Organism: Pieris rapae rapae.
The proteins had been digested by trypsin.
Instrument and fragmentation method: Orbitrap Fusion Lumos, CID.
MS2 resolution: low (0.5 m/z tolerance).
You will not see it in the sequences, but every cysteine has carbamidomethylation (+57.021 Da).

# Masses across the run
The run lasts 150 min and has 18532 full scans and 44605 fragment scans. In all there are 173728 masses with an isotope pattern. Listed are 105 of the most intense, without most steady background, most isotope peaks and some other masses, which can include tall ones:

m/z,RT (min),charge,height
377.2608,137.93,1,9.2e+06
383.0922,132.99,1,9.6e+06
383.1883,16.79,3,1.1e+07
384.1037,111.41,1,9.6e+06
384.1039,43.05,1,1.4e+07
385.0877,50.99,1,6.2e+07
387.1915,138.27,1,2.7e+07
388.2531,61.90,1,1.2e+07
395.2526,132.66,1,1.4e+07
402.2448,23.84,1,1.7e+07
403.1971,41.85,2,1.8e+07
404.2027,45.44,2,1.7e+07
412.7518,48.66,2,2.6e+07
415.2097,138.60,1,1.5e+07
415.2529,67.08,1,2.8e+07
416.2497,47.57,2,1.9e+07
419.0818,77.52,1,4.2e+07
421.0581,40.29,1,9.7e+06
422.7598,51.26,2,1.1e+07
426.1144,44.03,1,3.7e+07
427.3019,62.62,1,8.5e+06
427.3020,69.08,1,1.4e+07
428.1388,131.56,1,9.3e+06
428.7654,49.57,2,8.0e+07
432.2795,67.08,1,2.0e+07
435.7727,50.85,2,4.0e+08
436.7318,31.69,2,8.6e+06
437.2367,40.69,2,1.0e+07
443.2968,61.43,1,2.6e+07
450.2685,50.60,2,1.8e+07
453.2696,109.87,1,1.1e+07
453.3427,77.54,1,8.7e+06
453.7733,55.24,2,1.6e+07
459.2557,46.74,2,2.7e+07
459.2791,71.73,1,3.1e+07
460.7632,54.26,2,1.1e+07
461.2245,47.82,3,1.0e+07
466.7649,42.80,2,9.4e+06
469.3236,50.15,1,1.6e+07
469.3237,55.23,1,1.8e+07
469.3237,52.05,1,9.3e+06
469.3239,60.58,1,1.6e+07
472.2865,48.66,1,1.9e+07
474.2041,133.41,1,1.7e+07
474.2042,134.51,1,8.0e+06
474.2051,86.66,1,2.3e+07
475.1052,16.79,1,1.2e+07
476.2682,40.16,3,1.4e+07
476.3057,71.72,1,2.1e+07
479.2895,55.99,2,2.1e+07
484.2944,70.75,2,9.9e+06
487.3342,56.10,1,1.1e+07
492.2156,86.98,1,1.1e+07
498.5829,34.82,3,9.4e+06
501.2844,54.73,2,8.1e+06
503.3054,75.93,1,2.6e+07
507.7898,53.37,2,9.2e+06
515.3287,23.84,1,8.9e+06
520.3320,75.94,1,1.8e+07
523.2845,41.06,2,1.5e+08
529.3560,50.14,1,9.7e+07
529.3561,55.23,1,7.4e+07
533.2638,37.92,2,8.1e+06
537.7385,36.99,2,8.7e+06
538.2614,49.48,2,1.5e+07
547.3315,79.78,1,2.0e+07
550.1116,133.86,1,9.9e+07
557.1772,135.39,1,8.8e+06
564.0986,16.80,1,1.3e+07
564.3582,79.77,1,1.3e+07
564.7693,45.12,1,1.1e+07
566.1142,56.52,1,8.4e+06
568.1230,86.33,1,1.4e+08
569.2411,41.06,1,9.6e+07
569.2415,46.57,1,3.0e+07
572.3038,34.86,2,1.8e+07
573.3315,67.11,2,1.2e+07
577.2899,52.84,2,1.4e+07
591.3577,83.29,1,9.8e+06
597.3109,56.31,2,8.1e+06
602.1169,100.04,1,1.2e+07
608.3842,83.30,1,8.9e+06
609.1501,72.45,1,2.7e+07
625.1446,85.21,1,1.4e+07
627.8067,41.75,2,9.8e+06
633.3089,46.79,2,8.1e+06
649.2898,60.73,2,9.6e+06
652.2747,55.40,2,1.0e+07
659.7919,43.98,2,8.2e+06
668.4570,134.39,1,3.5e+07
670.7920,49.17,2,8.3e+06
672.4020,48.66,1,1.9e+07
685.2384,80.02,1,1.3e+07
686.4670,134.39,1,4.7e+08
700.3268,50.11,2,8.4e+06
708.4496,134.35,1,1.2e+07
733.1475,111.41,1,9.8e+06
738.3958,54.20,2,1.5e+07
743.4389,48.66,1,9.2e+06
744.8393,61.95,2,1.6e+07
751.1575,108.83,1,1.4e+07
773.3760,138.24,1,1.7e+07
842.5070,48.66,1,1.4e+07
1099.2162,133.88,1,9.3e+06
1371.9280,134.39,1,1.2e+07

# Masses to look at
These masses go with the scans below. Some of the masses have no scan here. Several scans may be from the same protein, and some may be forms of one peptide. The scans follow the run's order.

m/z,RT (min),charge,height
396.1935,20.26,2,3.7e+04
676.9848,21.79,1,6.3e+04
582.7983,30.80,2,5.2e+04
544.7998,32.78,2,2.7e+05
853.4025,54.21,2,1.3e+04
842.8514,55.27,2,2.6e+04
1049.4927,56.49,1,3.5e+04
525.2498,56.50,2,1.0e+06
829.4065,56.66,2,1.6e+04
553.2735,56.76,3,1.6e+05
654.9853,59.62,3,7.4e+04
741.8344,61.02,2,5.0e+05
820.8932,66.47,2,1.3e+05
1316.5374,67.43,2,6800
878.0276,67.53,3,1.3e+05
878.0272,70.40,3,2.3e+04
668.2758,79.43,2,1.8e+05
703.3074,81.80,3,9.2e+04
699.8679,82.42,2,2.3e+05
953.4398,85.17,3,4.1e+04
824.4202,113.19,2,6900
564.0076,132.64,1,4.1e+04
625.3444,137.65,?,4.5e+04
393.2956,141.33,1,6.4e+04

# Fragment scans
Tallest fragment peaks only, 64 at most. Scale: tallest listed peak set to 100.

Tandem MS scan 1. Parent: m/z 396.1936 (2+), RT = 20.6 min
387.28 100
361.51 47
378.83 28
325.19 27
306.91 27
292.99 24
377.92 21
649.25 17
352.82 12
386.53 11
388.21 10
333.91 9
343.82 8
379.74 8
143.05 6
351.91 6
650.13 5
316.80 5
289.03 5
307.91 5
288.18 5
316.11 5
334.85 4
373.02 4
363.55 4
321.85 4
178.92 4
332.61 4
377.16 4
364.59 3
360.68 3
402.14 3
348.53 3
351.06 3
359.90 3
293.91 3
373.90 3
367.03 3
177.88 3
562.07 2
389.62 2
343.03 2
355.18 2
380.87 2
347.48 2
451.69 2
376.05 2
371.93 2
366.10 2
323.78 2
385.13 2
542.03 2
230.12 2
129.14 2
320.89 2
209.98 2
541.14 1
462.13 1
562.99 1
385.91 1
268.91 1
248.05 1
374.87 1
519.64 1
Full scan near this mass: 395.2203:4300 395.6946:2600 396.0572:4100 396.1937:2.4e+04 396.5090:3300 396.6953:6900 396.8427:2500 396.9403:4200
Interpreted peaks: [(289.03, "y2"), (402.14, "y3"), (649.25, "y5"), (325.19, "y5++"), (143.05, "b2"), (387.28, "precursor-H2O++"), (650.13, "y5 isotope")]
Candidate: AASCINR
How sure: 0.70
Source protein: Hexosyltransferase (PIBRA_LOCUS4268, A0A9P0T7S5, Pieris brassicae), if the peptide is right

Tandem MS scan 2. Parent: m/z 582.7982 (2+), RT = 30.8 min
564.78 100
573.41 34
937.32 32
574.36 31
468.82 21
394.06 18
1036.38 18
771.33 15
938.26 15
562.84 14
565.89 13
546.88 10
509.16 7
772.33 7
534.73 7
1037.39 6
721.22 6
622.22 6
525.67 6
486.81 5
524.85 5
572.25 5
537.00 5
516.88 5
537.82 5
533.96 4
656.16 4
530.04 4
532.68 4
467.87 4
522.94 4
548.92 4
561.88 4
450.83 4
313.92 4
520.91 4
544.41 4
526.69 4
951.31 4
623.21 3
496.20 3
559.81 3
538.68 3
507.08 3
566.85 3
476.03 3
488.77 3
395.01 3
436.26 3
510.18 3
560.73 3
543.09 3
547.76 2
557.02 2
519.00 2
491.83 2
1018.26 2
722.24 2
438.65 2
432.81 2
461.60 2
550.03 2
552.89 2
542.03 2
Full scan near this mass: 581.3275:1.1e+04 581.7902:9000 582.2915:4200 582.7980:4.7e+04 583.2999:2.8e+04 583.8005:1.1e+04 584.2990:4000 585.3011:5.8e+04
Interpreted peaks: [(394.06, "y3"), (509.16, "y4"), (622.22, "y5"), (721.22, "y6"), (937.32, "y8"), (1036.38, "y9"), (771.33, "b7"), (573.41, "precursor-H2O++"), (395.01, "y3 isotope"), (510.18, "y4 isotope"), (722.24, "y6 isotope"), (772.33, "b7 isotope"), (938.26, "y8 isotope"), (1037.39, "y9 isotope")]
Candidate: KVSEVIDSCK
How sure: 0.99
Source protein: Metalloendopeptidase (PIBRA_LOCUS10090, A0A9P0TRS6, Pieris brassicae)

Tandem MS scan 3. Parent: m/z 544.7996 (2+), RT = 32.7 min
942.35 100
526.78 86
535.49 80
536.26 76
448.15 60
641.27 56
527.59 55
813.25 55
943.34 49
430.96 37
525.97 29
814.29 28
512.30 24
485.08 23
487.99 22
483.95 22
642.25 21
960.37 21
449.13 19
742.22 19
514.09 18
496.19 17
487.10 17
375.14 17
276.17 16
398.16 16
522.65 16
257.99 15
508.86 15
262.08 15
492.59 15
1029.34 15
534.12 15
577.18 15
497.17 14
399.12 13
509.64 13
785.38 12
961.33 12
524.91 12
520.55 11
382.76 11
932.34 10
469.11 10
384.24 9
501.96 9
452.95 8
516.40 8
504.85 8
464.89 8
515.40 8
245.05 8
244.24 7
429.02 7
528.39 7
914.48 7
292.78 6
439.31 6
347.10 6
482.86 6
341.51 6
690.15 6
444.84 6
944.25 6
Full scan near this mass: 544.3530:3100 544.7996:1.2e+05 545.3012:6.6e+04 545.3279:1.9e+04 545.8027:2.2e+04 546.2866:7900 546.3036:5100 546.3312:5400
Interpreted peaks: [(276.17, "y2"), (347.10, "y3"), (448.15, "y4"), (577.18, "y5"), (690.15, "y6"), (932.34, "y8"), (512.30, "b4"), (641.27, "b5"), (742.22, "b6"), (813.25, "b7"), (942.35, "b8"), (257.99, "a2 or y2-H2O"), (785.38, "y7-H2O or a7"), (535.49, "precursor-H2O++"), (449.13, "y4 isotope"), (642.25, "b5 isotope"), (814.29, "b7 isotope"), (943.34, "b8 isotope")]
Candidate: REILETAEK
How sure: 0.99
Source protein: Uncharacterized protein (PIBRA_LOCUS11837, A0A9P0TRC7, Pieris brassicae)

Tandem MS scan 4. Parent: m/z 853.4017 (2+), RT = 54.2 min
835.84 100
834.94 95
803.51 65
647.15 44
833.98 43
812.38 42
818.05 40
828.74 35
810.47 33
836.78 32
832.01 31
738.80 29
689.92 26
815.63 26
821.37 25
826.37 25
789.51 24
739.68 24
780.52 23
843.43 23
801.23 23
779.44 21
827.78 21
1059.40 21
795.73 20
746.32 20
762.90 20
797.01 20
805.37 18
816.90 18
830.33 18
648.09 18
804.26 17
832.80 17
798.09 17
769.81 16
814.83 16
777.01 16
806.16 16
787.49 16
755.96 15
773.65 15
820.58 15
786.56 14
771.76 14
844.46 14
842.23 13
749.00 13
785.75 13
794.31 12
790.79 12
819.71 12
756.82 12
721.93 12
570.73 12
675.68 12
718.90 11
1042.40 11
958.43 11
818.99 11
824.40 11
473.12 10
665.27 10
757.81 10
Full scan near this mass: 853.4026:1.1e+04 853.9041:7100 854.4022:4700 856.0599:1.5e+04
Interpreted peaks: [(746.32, "y7"), (958.43, "y9"), (647.15, "b6 or y6"), (1042.40, "b10-NH3 or y10-NH3"), (1059.40, "b10 or y10")]
Candidate: SNNEDSTVLVGDVSNR
How sure: 0.90
Source protein: ribose-phosphate diphosphokinase (PMACD_LOCUS5043, A0A821QMU3, Pieris macdunnoughi)

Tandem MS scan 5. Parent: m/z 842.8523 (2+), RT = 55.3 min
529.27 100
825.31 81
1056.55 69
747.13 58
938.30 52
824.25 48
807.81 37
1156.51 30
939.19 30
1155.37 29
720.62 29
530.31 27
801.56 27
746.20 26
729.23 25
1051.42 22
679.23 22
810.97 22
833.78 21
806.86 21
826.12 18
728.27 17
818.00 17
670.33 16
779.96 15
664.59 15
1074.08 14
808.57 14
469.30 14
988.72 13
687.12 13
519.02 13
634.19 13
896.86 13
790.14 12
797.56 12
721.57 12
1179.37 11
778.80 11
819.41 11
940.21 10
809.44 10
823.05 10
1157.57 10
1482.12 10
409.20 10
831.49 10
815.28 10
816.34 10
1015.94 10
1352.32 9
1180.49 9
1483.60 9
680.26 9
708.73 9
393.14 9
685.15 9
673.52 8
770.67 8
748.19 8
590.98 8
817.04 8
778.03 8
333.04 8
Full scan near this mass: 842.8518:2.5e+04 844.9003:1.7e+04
Interpreted peaks: [(333.04, "y3"), (519.02, "y5"), (679.23, "y6"), (938.30, "y8"), (1051.42, "y9"), (1179.37, "y10"), (670.33, "y11++"), (634.19, "b5"), (747.13, "b6"), (1352.32, "b11"), (729.23, "b6-H2O"), (833.78, "precursor-H2O++"), (680.26, "y6 isotope"), (748.19, "b6 isotope"), (939.19, "y8 isotope"), (1180.49, "y10 isotope")]
Candidate: DETCQICVCSVEGK
How sure: 0.99
Source protein: Hexosyltransferase (PIBRA_LOCUS4268, A0A9P0T7S5, Pieris brassicae)

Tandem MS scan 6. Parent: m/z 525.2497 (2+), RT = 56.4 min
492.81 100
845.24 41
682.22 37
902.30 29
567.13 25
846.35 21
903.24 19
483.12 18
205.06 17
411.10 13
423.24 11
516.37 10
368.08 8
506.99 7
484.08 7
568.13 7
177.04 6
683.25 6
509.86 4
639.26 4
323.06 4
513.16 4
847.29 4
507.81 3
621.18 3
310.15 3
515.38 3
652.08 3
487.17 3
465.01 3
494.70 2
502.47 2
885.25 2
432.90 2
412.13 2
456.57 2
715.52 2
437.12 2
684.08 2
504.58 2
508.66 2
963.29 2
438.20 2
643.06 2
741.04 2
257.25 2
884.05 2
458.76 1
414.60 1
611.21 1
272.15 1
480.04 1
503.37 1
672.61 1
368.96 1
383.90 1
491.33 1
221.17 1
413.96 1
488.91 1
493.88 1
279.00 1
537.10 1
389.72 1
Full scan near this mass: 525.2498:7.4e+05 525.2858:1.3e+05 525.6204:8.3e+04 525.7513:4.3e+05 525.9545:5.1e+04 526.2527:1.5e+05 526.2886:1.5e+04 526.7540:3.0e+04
Interpreted peaks: [(310.15, "y2"), (411.10, "y3"), (567.13, "y5"), (682.22, "y6"), (845.24, "y7"), (423.24, "y7++"), (902.30, "y8"), (205.06, "b2"), (368.08, "b3"), (483.12, "b4"), (639.26, "b6"), (465.01, "b4-H2O"), (621.18, "b6-H2O"), (177.04, "a2"), (516.37, "precursor-H2O++"), (368.96, "b3 isotope"), (412.13, "y3 isotope"), (484.08, "b4 isotope"), (568.13, "y5 isotope"), (683.25, "y6 isotope"), (846.35, "y7 isotope")]
Candidate: FGYDGVTYK
How sure: 0.99
Source protein: Uncharacterized protein (PIBRA_LOCUS11837, A0A9P0TRC7, Pieris brassicae)

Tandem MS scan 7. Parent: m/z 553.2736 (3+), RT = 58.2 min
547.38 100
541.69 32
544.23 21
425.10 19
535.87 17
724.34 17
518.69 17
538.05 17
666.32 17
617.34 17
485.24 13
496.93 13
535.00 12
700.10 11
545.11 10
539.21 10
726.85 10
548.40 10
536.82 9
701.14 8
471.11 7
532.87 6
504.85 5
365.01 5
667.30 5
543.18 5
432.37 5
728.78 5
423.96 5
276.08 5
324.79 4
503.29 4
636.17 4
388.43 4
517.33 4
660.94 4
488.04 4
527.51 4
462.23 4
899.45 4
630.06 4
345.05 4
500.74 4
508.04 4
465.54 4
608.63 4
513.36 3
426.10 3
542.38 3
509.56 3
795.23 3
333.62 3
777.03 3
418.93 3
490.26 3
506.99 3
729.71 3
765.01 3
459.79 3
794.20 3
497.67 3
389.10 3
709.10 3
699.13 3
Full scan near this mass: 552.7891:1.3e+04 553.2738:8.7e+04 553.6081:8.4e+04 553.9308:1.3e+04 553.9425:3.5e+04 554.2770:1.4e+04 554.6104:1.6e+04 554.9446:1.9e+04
Interpreted peaks: [(425.10, "y3"), (538.05, "y4"), (666.32, "y5"), (794.20, "y6"), (471.11, "y7++"), (617.34, "b10++"), (496.93, "b8++ or b4"), (547.38, "precursor-H2O+++"), (426.10, "y3 isotope"), (667.30, "y5 isotope")]
Candidate: QDRPGYFQQLSYR
How sure: 0.99
Source protein: Hexosyltransferase (PIBRA_LOCUS4268, A0A9P0T7S5, Pieris brassicae)

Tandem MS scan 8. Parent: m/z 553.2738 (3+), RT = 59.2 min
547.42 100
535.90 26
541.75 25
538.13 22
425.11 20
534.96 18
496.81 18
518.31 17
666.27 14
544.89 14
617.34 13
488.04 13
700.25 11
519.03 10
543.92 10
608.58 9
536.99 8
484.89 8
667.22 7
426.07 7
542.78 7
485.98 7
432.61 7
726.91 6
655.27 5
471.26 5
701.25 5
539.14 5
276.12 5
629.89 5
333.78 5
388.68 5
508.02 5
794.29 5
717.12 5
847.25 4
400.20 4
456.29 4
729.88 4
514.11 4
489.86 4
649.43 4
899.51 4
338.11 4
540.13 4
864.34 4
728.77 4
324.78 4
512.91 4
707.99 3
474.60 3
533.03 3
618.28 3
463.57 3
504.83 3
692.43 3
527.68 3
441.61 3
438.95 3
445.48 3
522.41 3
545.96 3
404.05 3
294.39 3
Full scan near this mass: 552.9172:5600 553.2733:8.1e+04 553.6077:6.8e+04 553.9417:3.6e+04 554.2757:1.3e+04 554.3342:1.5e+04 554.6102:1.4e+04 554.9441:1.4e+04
The same precursor as scan 7. Shared peaks include scan 7's b10++, y3, y4, y5 and y6.
Interpreted peaks: [(338.11, "y2"), (425.11, "y3"), (538.13, "y4"), (666.27, "y5"), (794.29, "y6"), (400.20, "b3"), (717.12, "b6"), (864.34, "b7"), (496.81, "b8++"), (617.34, "b10++"), (608.58, "b10-H2O++ or b10-NH3++"), (547.42, "precursor-H2O+++"), (426.07, "y3 isotope"), (539.14, "y4 isotope"), (667.22, "y5 isotope")]
Candidate: QDRPGYFQQLSYR
How sure: 0.99
Source protein: Hexosyltransferase (PIBRA_LOCUS4268, A0A9P0T7S5, Pieris brassicae)

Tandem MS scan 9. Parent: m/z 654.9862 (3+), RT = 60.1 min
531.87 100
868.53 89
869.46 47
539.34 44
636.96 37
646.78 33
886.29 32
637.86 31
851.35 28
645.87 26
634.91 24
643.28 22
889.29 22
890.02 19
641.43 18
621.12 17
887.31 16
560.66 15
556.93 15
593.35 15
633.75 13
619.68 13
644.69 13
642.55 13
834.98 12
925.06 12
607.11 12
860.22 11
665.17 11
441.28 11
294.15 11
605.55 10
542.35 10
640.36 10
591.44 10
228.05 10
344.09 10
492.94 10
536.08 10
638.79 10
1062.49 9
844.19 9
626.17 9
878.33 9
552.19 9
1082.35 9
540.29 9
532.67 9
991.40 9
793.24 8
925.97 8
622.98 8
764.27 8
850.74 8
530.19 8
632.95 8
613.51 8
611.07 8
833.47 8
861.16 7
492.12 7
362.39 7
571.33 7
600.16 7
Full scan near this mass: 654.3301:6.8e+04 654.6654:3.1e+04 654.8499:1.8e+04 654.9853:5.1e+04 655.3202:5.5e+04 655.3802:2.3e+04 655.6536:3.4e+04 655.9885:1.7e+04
Interpreted peaks: [(536.08, "y4"), (665.17, "y5"), (764.27, "y6"), (851.35, "y7"), (539.34, "y9++"), (868.53, "y14++"), (228.05, "b2"), (886.29, "b7"), (492.12, "b8++"), (556.93, "b9++"), (600.16, "b10++"), (833.47, "y7-H2O"), (530.19, "y9-H2O++"), (593.35, "b5-NH3"), (591.44, "b10-H2O++"), (887.31, "b7 isotope")]
Candidate: INPREEFPESVEYEPK
How sure: 0.99
Source protein: Uncharacterized protein (PIBRA_LOCUS11837, A0A9P0TRC7, Pieris brassicae)

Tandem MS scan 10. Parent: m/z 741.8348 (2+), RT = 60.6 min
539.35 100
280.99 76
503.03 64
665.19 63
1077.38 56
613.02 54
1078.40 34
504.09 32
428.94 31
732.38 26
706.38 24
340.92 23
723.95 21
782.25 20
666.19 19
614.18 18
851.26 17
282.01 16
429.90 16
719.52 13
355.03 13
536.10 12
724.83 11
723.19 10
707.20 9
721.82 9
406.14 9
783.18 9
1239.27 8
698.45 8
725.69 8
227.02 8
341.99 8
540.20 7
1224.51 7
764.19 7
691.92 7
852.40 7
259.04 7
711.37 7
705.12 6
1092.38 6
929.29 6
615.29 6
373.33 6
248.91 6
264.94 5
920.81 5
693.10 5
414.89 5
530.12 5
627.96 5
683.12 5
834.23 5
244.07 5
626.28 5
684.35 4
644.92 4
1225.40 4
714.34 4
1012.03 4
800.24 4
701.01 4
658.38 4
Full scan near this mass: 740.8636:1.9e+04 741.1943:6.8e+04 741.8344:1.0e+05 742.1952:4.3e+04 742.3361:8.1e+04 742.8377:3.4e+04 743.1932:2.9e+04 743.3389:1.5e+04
Against scan 9, the neutral mass is about 480.28 Da lighter. Shared peaks include that scan's y4, y5, y6, y7 and y9++. Shifted by that mass: scan 9's b7 to 406.14 (b3 here).
Interpreted peaks: [(244.07, "y2"), (536.10, "y4"), (665.19, "y5"), (764.19, "y6"), (851.26, "y7"), (1077.38, "y9"), (539.35, "y9++"), (1224.51, "y10"), (613.02, "y10++"), (259.04, "b2"), (406.14, "b3"), (503.03, "b4"), (1239.27, "b10"), (227.02, "y2-NH3"), (355.03, "y3-H2O"), (834.23, "y7-NH3"), (800.24, "b7-H2O"), (929.29, "b8-H2O"), (1092.38, "b9-H2O"), (666.19, "y5 isotope"), (852.40, "y7 isotope"), (1078.40, "y9 isotope"), (1225.40, "y10 isotope")]
Candidate: EEFPESVEYEPK
How sure: 0.99
Source protein: Uncharacterized protein (PIBRA_LOCUS11837, A0A9P0TRC7, Pieris brassicae)

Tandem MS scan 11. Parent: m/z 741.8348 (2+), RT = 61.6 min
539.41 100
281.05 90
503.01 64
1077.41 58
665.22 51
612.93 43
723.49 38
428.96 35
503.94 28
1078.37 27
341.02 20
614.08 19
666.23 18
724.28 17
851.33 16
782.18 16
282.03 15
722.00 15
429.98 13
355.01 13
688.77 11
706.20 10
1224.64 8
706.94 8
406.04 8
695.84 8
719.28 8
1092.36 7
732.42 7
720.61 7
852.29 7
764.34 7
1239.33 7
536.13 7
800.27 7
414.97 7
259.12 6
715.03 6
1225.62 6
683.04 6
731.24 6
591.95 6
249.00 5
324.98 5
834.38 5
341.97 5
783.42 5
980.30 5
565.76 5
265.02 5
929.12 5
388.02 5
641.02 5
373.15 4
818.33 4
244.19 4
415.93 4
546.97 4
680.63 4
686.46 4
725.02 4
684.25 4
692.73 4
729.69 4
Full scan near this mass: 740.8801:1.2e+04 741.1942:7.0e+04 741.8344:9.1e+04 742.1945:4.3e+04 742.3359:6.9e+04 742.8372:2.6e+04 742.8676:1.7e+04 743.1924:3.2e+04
The same precursor as scan 10. Recurring here: scan 10's y4, y5, y6, y7, y9, y9++, y10 and y10++.
Interpreted peaks: [(244.19, "y2"), (373.15, "y3"), (536.13, "y4"), (665.22, "y5"), (764.34, "y6"), (851.33, "y7"), (980.30, "y8"), (1077.41, "y9"), (539.41, "y9++"), (1224.64, "y10"), (612.93, "y10++"), (259.12, "b2"), (406.04, "b3"), (503.01, "b4"), (719.28, "b6"), (818.33, "b7"), (1239.33, "b10"), (834.38, "y7-NH3"), (388.02, "b3-H2O"), (800.27, "b7-H2O"), (1092.36, "b9-H2O"), (503.94, "b4 isotope"), (666.23, "y5 isotope"), (852.29, "y7 isotope"), (1078.37, "y9 isotope"), (1225.62, "y10 isotope")]
Candidate: EEFPESVEYEPK
How sure: 0.99
Source protein: Uncharacterized protein (PIBRA_LOCUS11837, A0A9P0TRC7, Pieris brassicae)

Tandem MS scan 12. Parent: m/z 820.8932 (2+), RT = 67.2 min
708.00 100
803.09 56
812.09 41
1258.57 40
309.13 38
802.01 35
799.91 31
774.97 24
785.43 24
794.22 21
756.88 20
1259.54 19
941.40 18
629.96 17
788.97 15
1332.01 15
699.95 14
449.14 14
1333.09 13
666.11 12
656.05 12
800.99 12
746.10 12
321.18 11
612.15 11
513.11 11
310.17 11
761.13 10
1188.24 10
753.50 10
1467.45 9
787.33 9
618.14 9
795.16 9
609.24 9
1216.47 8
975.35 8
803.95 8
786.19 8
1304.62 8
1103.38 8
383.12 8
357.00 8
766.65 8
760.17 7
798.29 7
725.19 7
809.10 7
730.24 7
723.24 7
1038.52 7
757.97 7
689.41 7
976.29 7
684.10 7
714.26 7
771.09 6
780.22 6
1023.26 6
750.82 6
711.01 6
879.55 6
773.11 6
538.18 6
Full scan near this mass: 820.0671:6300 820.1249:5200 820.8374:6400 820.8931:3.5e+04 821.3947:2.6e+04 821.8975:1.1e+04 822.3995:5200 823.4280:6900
Against scan 7, the neutral mass is about 17.03 Da lighter. Shared peaks include that scan's y4, y5 and y6.
Interpreted peaks: [(538.18, "y4"), (666.11, "y5"), (794.22, "y6"), (941.40, "y7"), (1258.57, "y10"), (629.96, "y10++"), (708.00, "y11++"), (383.12, "b3"), (699.95, "b6"), (975.35, "b8"), (1103.38, "b9"), (1216.47, "b10"), (812.09, "precursor-H2O++"), (795.16, "y6 isotope"), (1259.54, "y10 isotope")]
Candidate: (-17.03)-QDRPGYFQQLSYR
How sure: 0.99
Source protein: Hexosyltransferase (PIBRA_LOCUS4268, A0A9P0T7S5, Pieris brassicae)

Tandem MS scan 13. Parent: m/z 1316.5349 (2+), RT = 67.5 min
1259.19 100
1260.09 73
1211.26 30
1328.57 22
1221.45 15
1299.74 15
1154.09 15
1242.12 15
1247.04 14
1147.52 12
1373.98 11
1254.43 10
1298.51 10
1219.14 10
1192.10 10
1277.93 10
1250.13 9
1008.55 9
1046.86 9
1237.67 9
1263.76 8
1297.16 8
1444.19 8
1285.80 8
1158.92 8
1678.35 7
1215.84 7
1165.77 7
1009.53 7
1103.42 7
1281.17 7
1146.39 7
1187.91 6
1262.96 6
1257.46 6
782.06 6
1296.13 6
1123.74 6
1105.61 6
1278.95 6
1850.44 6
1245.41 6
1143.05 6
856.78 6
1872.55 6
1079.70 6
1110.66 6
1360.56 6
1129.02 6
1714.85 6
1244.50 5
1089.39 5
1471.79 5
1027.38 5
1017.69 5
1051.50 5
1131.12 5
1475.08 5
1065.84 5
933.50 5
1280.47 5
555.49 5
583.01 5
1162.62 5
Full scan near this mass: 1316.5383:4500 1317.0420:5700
Interpreted peaks: [(1257.46, "y10"), (1259.19, "y21++"), (1250.13, "y21-H2O++")]
Candidate: DPSQGLYCHSDDSWSDAQCIYK
How sure: 0.85
Source protein: Uncharacterized protein (PIBRA_LOCUS11837, A0A9P0TRC7, Pieris brassicae)

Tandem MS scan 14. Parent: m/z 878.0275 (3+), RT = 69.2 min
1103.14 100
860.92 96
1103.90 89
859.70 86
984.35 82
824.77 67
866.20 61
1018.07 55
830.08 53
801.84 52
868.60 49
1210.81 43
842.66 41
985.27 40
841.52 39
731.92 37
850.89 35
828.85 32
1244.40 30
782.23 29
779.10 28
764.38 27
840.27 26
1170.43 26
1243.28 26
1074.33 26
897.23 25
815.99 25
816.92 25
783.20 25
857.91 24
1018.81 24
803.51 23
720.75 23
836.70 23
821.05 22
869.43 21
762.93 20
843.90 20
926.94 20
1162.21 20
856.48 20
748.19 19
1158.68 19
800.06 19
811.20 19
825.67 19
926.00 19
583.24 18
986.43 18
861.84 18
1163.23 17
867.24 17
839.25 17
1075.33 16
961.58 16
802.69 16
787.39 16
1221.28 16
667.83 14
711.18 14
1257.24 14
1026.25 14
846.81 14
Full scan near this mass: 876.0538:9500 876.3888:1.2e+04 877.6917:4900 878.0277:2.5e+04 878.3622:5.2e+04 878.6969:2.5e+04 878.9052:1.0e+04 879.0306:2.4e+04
Interpreted peaks: [(583.24, "y4"), (711.18, "y5"), (782.23, "y6"), (897.23, "y7"), (984.35, "y8"), (1170.43, "y9"), (856.48, "y14++"), (1018.07, "y16++"), (1074.33, "y17++"), (1103.14, "y18++"), (1210.81, "y20++"), (731.92, "b13++"), (824.77, "b14++"), (868.60, "b15++"), (926.00, "b16++"), (961.58, "b17++"), (1162.21, "b20++"), (985.27, "y8 isotope")]
Candidate: DPSQGLYCHSDDSWSDAQCIYK
How sure: 0.99
Source protein: Uncharacterized protein (PIBRA_LOCUS11837, A0A9P0TRC7, Pieris brassicae)

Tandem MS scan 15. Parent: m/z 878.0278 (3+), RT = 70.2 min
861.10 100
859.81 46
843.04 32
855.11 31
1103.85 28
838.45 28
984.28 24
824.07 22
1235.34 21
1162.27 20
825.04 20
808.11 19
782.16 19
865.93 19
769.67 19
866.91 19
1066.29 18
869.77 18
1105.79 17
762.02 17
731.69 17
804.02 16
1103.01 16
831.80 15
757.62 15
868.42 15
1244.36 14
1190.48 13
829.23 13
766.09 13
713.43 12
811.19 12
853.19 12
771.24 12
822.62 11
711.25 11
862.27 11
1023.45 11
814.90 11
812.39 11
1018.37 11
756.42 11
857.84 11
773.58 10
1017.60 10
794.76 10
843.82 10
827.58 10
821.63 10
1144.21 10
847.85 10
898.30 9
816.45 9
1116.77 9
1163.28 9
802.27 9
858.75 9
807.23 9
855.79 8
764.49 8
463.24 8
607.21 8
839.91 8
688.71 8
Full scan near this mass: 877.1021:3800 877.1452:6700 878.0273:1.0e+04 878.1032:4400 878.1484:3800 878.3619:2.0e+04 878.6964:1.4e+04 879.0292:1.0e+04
The same precursor as scan 14. The peaks in common include that scan's b13++, b15++, b20++, y5, y8 and y18++.
Interpreted peaks: [(711.25, "y5"), (984.28, "y8"), (1103.01, "y18++"), (839.91, "y21+++"), (688.71, "b12++"), (731.69, "b13++"), (868.42, "b15++"), (1162.27, "b20++"), (859.81, "b15-H2O++ or b15-NH3++")]
Candidate: DPSQGLYCHSDDSWSDAQCIYK
How sure: 0.90
Source protein: Uncharacterized protein (PIBRA_LOCUS11837, A0A9P0TRC7, Pieris brassicae)

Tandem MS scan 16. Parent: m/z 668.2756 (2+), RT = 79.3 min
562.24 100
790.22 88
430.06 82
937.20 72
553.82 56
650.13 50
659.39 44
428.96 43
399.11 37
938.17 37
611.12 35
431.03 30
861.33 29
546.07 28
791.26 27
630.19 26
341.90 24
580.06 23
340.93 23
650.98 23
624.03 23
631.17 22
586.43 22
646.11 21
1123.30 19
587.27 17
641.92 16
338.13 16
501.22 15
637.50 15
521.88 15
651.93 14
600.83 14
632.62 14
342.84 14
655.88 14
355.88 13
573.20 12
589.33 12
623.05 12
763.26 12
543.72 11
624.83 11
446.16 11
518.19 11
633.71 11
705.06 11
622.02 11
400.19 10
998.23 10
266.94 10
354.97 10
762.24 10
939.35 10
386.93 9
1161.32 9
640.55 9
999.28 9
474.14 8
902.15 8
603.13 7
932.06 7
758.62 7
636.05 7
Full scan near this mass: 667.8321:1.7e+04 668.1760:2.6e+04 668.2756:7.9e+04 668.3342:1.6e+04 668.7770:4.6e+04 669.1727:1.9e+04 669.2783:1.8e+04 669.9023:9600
Interpreted peaks: [(338.13, "y2"), (501.22, "y3"), (630.19, "y4"), (790.22, "y5"), (937.20, "y6"), (1123.30, "y7"), (562.24, "y7++"), (611.12, "y8++"), (399.11, "b3"), (546.07, "b4"), (998.23, "b7"), (1161.32, "b8"), (659.39, "precursor-H2O++"), (400.19, "b3 isotope"), (791.26, "y5 isotope"), (938.17, "y6 isotope")]
Candidate: DPWFCEYYR
How sure: 0.99
Source protein: Hexosyltransferase (PIBRA_LOCUS4268, A0A9P0T7S5, Pieris brassicae)

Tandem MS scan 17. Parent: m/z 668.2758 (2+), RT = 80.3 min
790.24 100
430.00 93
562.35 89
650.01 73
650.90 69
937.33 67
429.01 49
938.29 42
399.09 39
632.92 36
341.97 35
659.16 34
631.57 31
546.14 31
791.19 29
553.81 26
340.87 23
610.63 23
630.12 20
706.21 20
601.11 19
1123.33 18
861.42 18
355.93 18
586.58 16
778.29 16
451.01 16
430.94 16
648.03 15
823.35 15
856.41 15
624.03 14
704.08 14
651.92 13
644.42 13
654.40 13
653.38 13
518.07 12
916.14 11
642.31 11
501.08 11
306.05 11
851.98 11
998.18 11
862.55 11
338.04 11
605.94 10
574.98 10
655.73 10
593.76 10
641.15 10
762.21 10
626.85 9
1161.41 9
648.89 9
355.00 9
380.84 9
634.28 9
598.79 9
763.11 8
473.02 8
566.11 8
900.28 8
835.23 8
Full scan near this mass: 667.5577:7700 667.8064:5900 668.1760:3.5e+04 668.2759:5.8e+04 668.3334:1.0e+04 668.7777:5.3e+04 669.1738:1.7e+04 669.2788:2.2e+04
The same precursor as scan 16. Recurring here: scan 16's b8, y2, y3, y4, y5, y6, y7 and y7++.
Interpreted peaks: [(338.04, "y2"), (501.08, "y3"), (630.12, "y4"), (790.24, "y5"), (937.33, "y6"), (1123.33, "y7"), (562.35, "y7++"), (399.09, "b3"), (546.14, "b4"), (706.21, "b5"), (835.23, "b6"), (998.18, "b7"), (1161.41, "b8"), (659.16, "precursor-H2O++"), (791.19, "y5 isotope"), (938.29, "y6 isotope")]
Candidate: DPWFCEYYR
How sure: 0.99
Source protein: Hexosyltransferase (PIBRA_LOCUS4268, A0A9P0T7S5, Pieris brassicae)

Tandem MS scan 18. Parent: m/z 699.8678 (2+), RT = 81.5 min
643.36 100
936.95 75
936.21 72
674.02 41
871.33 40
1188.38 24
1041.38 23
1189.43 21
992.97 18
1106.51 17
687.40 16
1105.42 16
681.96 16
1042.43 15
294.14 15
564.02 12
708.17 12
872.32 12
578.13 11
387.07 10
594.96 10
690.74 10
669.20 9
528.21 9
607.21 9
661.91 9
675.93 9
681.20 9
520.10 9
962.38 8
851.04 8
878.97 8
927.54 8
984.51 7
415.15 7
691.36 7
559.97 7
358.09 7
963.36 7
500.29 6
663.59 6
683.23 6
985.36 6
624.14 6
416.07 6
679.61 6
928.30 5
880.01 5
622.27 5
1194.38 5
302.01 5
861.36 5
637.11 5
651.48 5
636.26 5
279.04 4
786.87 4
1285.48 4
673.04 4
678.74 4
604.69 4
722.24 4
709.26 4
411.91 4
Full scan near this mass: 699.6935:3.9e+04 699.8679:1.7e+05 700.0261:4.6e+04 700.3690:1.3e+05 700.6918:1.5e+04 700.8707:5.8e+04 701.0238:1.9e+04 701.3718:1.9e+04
Interpreted peaks: [(294.14, "y2"), (520.10, "y4"), (607.21, "y5"), (708.17, "y6"), (871.33, "y7"), (984.51, "y8"), (1041.38, "y9"), (1188.38, "y10"), (594.96, "y10++"), (1285.48, "y11"), (643.36, "y11++"), (358.09, "b3"), (415.15, "b4"), (528.21, "b5"), (1105.42, "b10"), (861.36, "b8-H2O"), (387.07, "a4"), (500.29, "a5"), (690.74, "precursor-H2O++"), (709.26, "y6 isotope"), (872.32, "y7 isotope"), (985.36, "y8 isotope"), (1042.43, "y9 isotope"), (1189.43, "y10 isotope")]
Candidate: IPFGLYTSPEFK
How sure: 0.99
Source protein: Uncharacterized protein (PIBRA_LOCUS11837, A0A9P0TRC7, Pieris brassicae)

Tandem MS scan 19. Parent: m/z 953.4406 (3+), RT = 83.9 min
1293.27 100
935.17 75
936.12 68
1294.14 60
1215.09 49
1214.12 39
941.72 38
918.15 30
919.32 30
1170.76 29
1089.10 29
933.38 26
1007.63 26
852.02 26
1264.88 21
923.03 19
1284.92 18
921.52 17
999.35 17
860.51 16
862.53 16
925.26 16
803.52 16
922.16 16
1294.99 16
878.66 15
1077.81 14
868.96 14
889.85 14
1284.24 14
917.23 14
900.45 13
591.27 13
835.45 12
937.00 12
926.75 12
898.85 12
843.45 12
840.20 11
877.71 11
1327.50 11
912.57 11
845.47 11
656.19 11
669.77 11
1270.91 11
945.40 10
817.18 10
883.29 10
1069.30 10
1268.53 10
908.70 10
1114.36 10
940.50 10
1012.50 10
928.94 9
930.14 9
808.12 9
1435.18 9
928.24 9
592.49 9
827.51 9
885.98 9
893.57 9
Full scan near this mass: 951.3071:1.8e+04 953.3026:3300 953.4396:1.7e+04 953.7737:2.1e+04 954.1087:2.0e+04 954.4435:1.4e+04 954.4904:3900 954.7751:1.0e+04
Interpreted peaks: [(591.27, "y5"), (835.45, "y7"), (1007.63, "y18++"), (1089.10, "y19++"), (1170.76, "y20++"), (1214.12, "y21++"), (1264.88, "y22++"), (1293.27, "y23++"), (845.47, "b7"), (656.19, "b12++"), (898.85, "b16++"), (1012.50, "b18++"), (843.45, "y14++ or y22+++")]
Candidate: CLGTSYYVASAHNQEDVQMILSSER
How sure: 0.99
Source protein: Uncharacterized protein (PIBRA_LOCUS11837, A0A9P0TRC7, Pieris brassicae)

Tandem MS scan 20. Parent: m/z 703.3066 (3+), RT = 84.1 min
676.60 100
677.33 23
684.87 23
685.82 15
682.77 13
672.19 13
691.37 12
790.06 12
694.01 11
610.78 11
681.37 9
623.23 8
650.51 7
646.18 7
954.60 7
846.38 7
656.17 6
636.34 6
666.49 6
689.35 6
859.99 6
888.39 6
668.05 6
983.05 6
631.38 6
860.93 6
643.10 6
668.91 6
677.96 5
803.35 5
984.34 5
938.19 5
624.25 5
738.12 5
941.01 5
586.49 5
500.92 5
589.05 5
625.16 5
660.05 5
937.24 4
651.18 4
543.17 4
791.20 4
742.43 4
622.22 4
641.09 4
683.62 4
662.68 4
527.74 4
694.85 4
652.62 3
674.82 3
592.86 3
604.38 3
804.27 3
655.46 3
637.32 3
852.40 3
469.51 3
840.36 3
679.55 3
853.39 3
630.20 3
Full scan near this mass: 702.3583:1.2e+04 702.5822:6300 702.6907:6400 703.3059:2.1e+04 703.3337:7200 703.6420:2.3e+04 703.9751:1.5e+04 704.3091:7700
Against scan 16, this peptide measures about 772.36 Da heavier. Shared peaks include that scan's y4, y5 and y8++.
Interpreted peaks: [(630.20, "y4"), (790.06, "y5"), (610.78, "y8++"), (888.39, "b8"), (791.20, "y5 isotope")]
Candidate: AASCINRDPWFCEYYR
How sure: 0.90
Source protein: Hexosyltransferase (PIBRA_LOCUS4268, A0A9P0T7S5, Pieris brassicae)

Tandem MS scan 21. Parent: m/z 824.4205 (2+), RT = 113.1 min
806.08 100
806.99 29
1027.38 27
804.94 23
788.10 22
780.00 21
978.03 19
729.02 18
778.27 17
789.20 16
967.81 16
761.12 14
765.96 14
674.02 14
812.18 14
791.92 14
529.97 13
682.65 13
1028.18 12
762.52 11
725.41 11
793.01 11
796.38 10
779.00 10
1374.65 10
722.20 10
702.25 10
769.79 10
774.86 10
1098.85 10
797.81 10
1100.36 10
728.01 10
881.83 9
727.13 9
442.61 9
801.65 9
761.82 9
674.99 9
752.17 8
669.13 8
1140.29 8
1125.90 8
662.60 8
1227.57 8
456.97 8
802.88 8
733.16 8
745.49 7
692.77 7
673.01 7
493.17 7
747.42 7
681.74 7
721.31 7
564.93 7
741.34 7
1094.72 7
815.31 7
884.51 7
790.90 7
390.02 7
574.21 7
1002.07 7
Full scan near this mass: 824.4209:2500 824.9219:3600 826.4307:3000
Interpreted peaks: [(1027.38, "y8"), (1140.29, "y9"), (1227.57, "y10"), (1374.65, "y11"), (1100.36, "b9"), (815.31, "precursor-H2O++")]
Candidate: CIFSIFSMNFILR
How sure: 0.90
Source protein: Uncharacterized protein (PIBRA_LOCUS11837, A0A9P0TRC7, Pieris brassicae)

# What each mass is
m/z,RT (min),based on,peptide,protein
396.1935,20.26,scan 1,AASCINR (uncertain),"Hexosyltransferase (A0A9P0T7S5), if the peptide is right"
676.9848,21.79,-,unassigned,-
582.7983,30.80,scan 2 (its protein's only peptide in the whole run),KVSEVIDSCK,Metalloendopeptidase (A0A9P0TRS6) (rests on one peptide)
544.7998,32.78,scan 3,REILETAEK,Uncharacterized protein (A0A9P0TRC7)
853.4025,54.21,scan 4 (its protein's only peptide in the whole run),SNNEDSTVLVGDVSNR,ribose-phosphate diphosphokinase (A0A821QMU3) (rests on one peptide)
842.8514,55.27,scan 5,DETCQICVCSVEGK,Hexosyltransferase (A0A9P0T7S5)
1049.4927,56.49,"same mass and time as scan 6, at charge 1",FGYDGVTYK,Uncharacterized protein (A0A9P0TRC7)
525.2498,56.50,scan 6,FGYDGVTYK,Uncharacterized protein (A0A9P0TRC7)
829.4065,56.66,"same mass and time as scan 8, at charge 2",QDRPGYFQQLSYR,Hexosyltransferase (A0A9P0T7S5)
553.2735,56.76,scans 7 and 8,QDRPGYFQQLSYR,Hexosyltransferase (A0A9P0T7S5)
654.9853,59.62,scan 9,INPREEFPESVEYEPK,Uncharacterized protein (A0A9P0TRC7)
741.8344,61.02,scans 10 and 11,EEFPESVEYEPK,Uncharacterized protein (A0A9P0TRC7)
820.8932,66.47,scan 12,(-17.03)-QDRPGYFQQLSYR,Hexosyltransferase (A0A9P0T7S5)
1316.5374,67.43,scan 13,DPSQGLYCHSDDSWSDAQCIYK,Uncharacterized protein (A0A9P0TRC7)
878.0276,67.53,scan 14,DPSQGLYCHSDDSWSDAQCIYK,Uncharacterized protein (A0A9P0TRC7)
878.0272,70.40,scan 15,DPSQGLYCHSDDSWSDAQCIYK,Uncharacterized protein (A0A9P0TRC7)
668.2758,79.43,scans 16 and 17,DPWFCEYYR,Hexosyltransferase (A0A9P0T7S5)
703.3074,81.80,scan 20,AASCINRDPWFCEYYR,Hexosyltransferase (A0A9P0T7S5)
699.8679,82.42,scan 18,IPFGLYTSPEFK,Uncharacterized protein (A0A9P0TRC7)
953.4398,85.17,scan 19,CLGTSYYVASAHNQEDVQMILSSER,Uncharacterized protein (A0A9P0TRC7)
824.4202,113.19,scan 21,CIFSIFSMNFILR,Uncharacterized protein (A0A9P0TRC7)
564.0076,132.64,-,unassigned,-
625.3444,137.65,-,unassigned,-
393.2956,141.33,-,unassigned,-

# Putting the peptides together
- Scans 3, 6, 9, 10, 11, 13, 14, 15, 18, 19 and 21: 8 peptides of Uncharacterized protein (PIBRA_LOCUS11837, A0A9P0TRC7, Pieris brassicae). These scans cover residues 42-50, 100-136, 173-210 and 230-251 of its 297 residues.
- Scans 5, 7, 8, 12, 16, 17 and 20: 4 peptides of Hexosyltransferase (PIBRA_LOCUS4268, A0A9P0T7S5, Pieris brassicae). These scans cover residues 337-350, 457-472 and 490-502 of its 571 residues. Scan 1 may belong here too.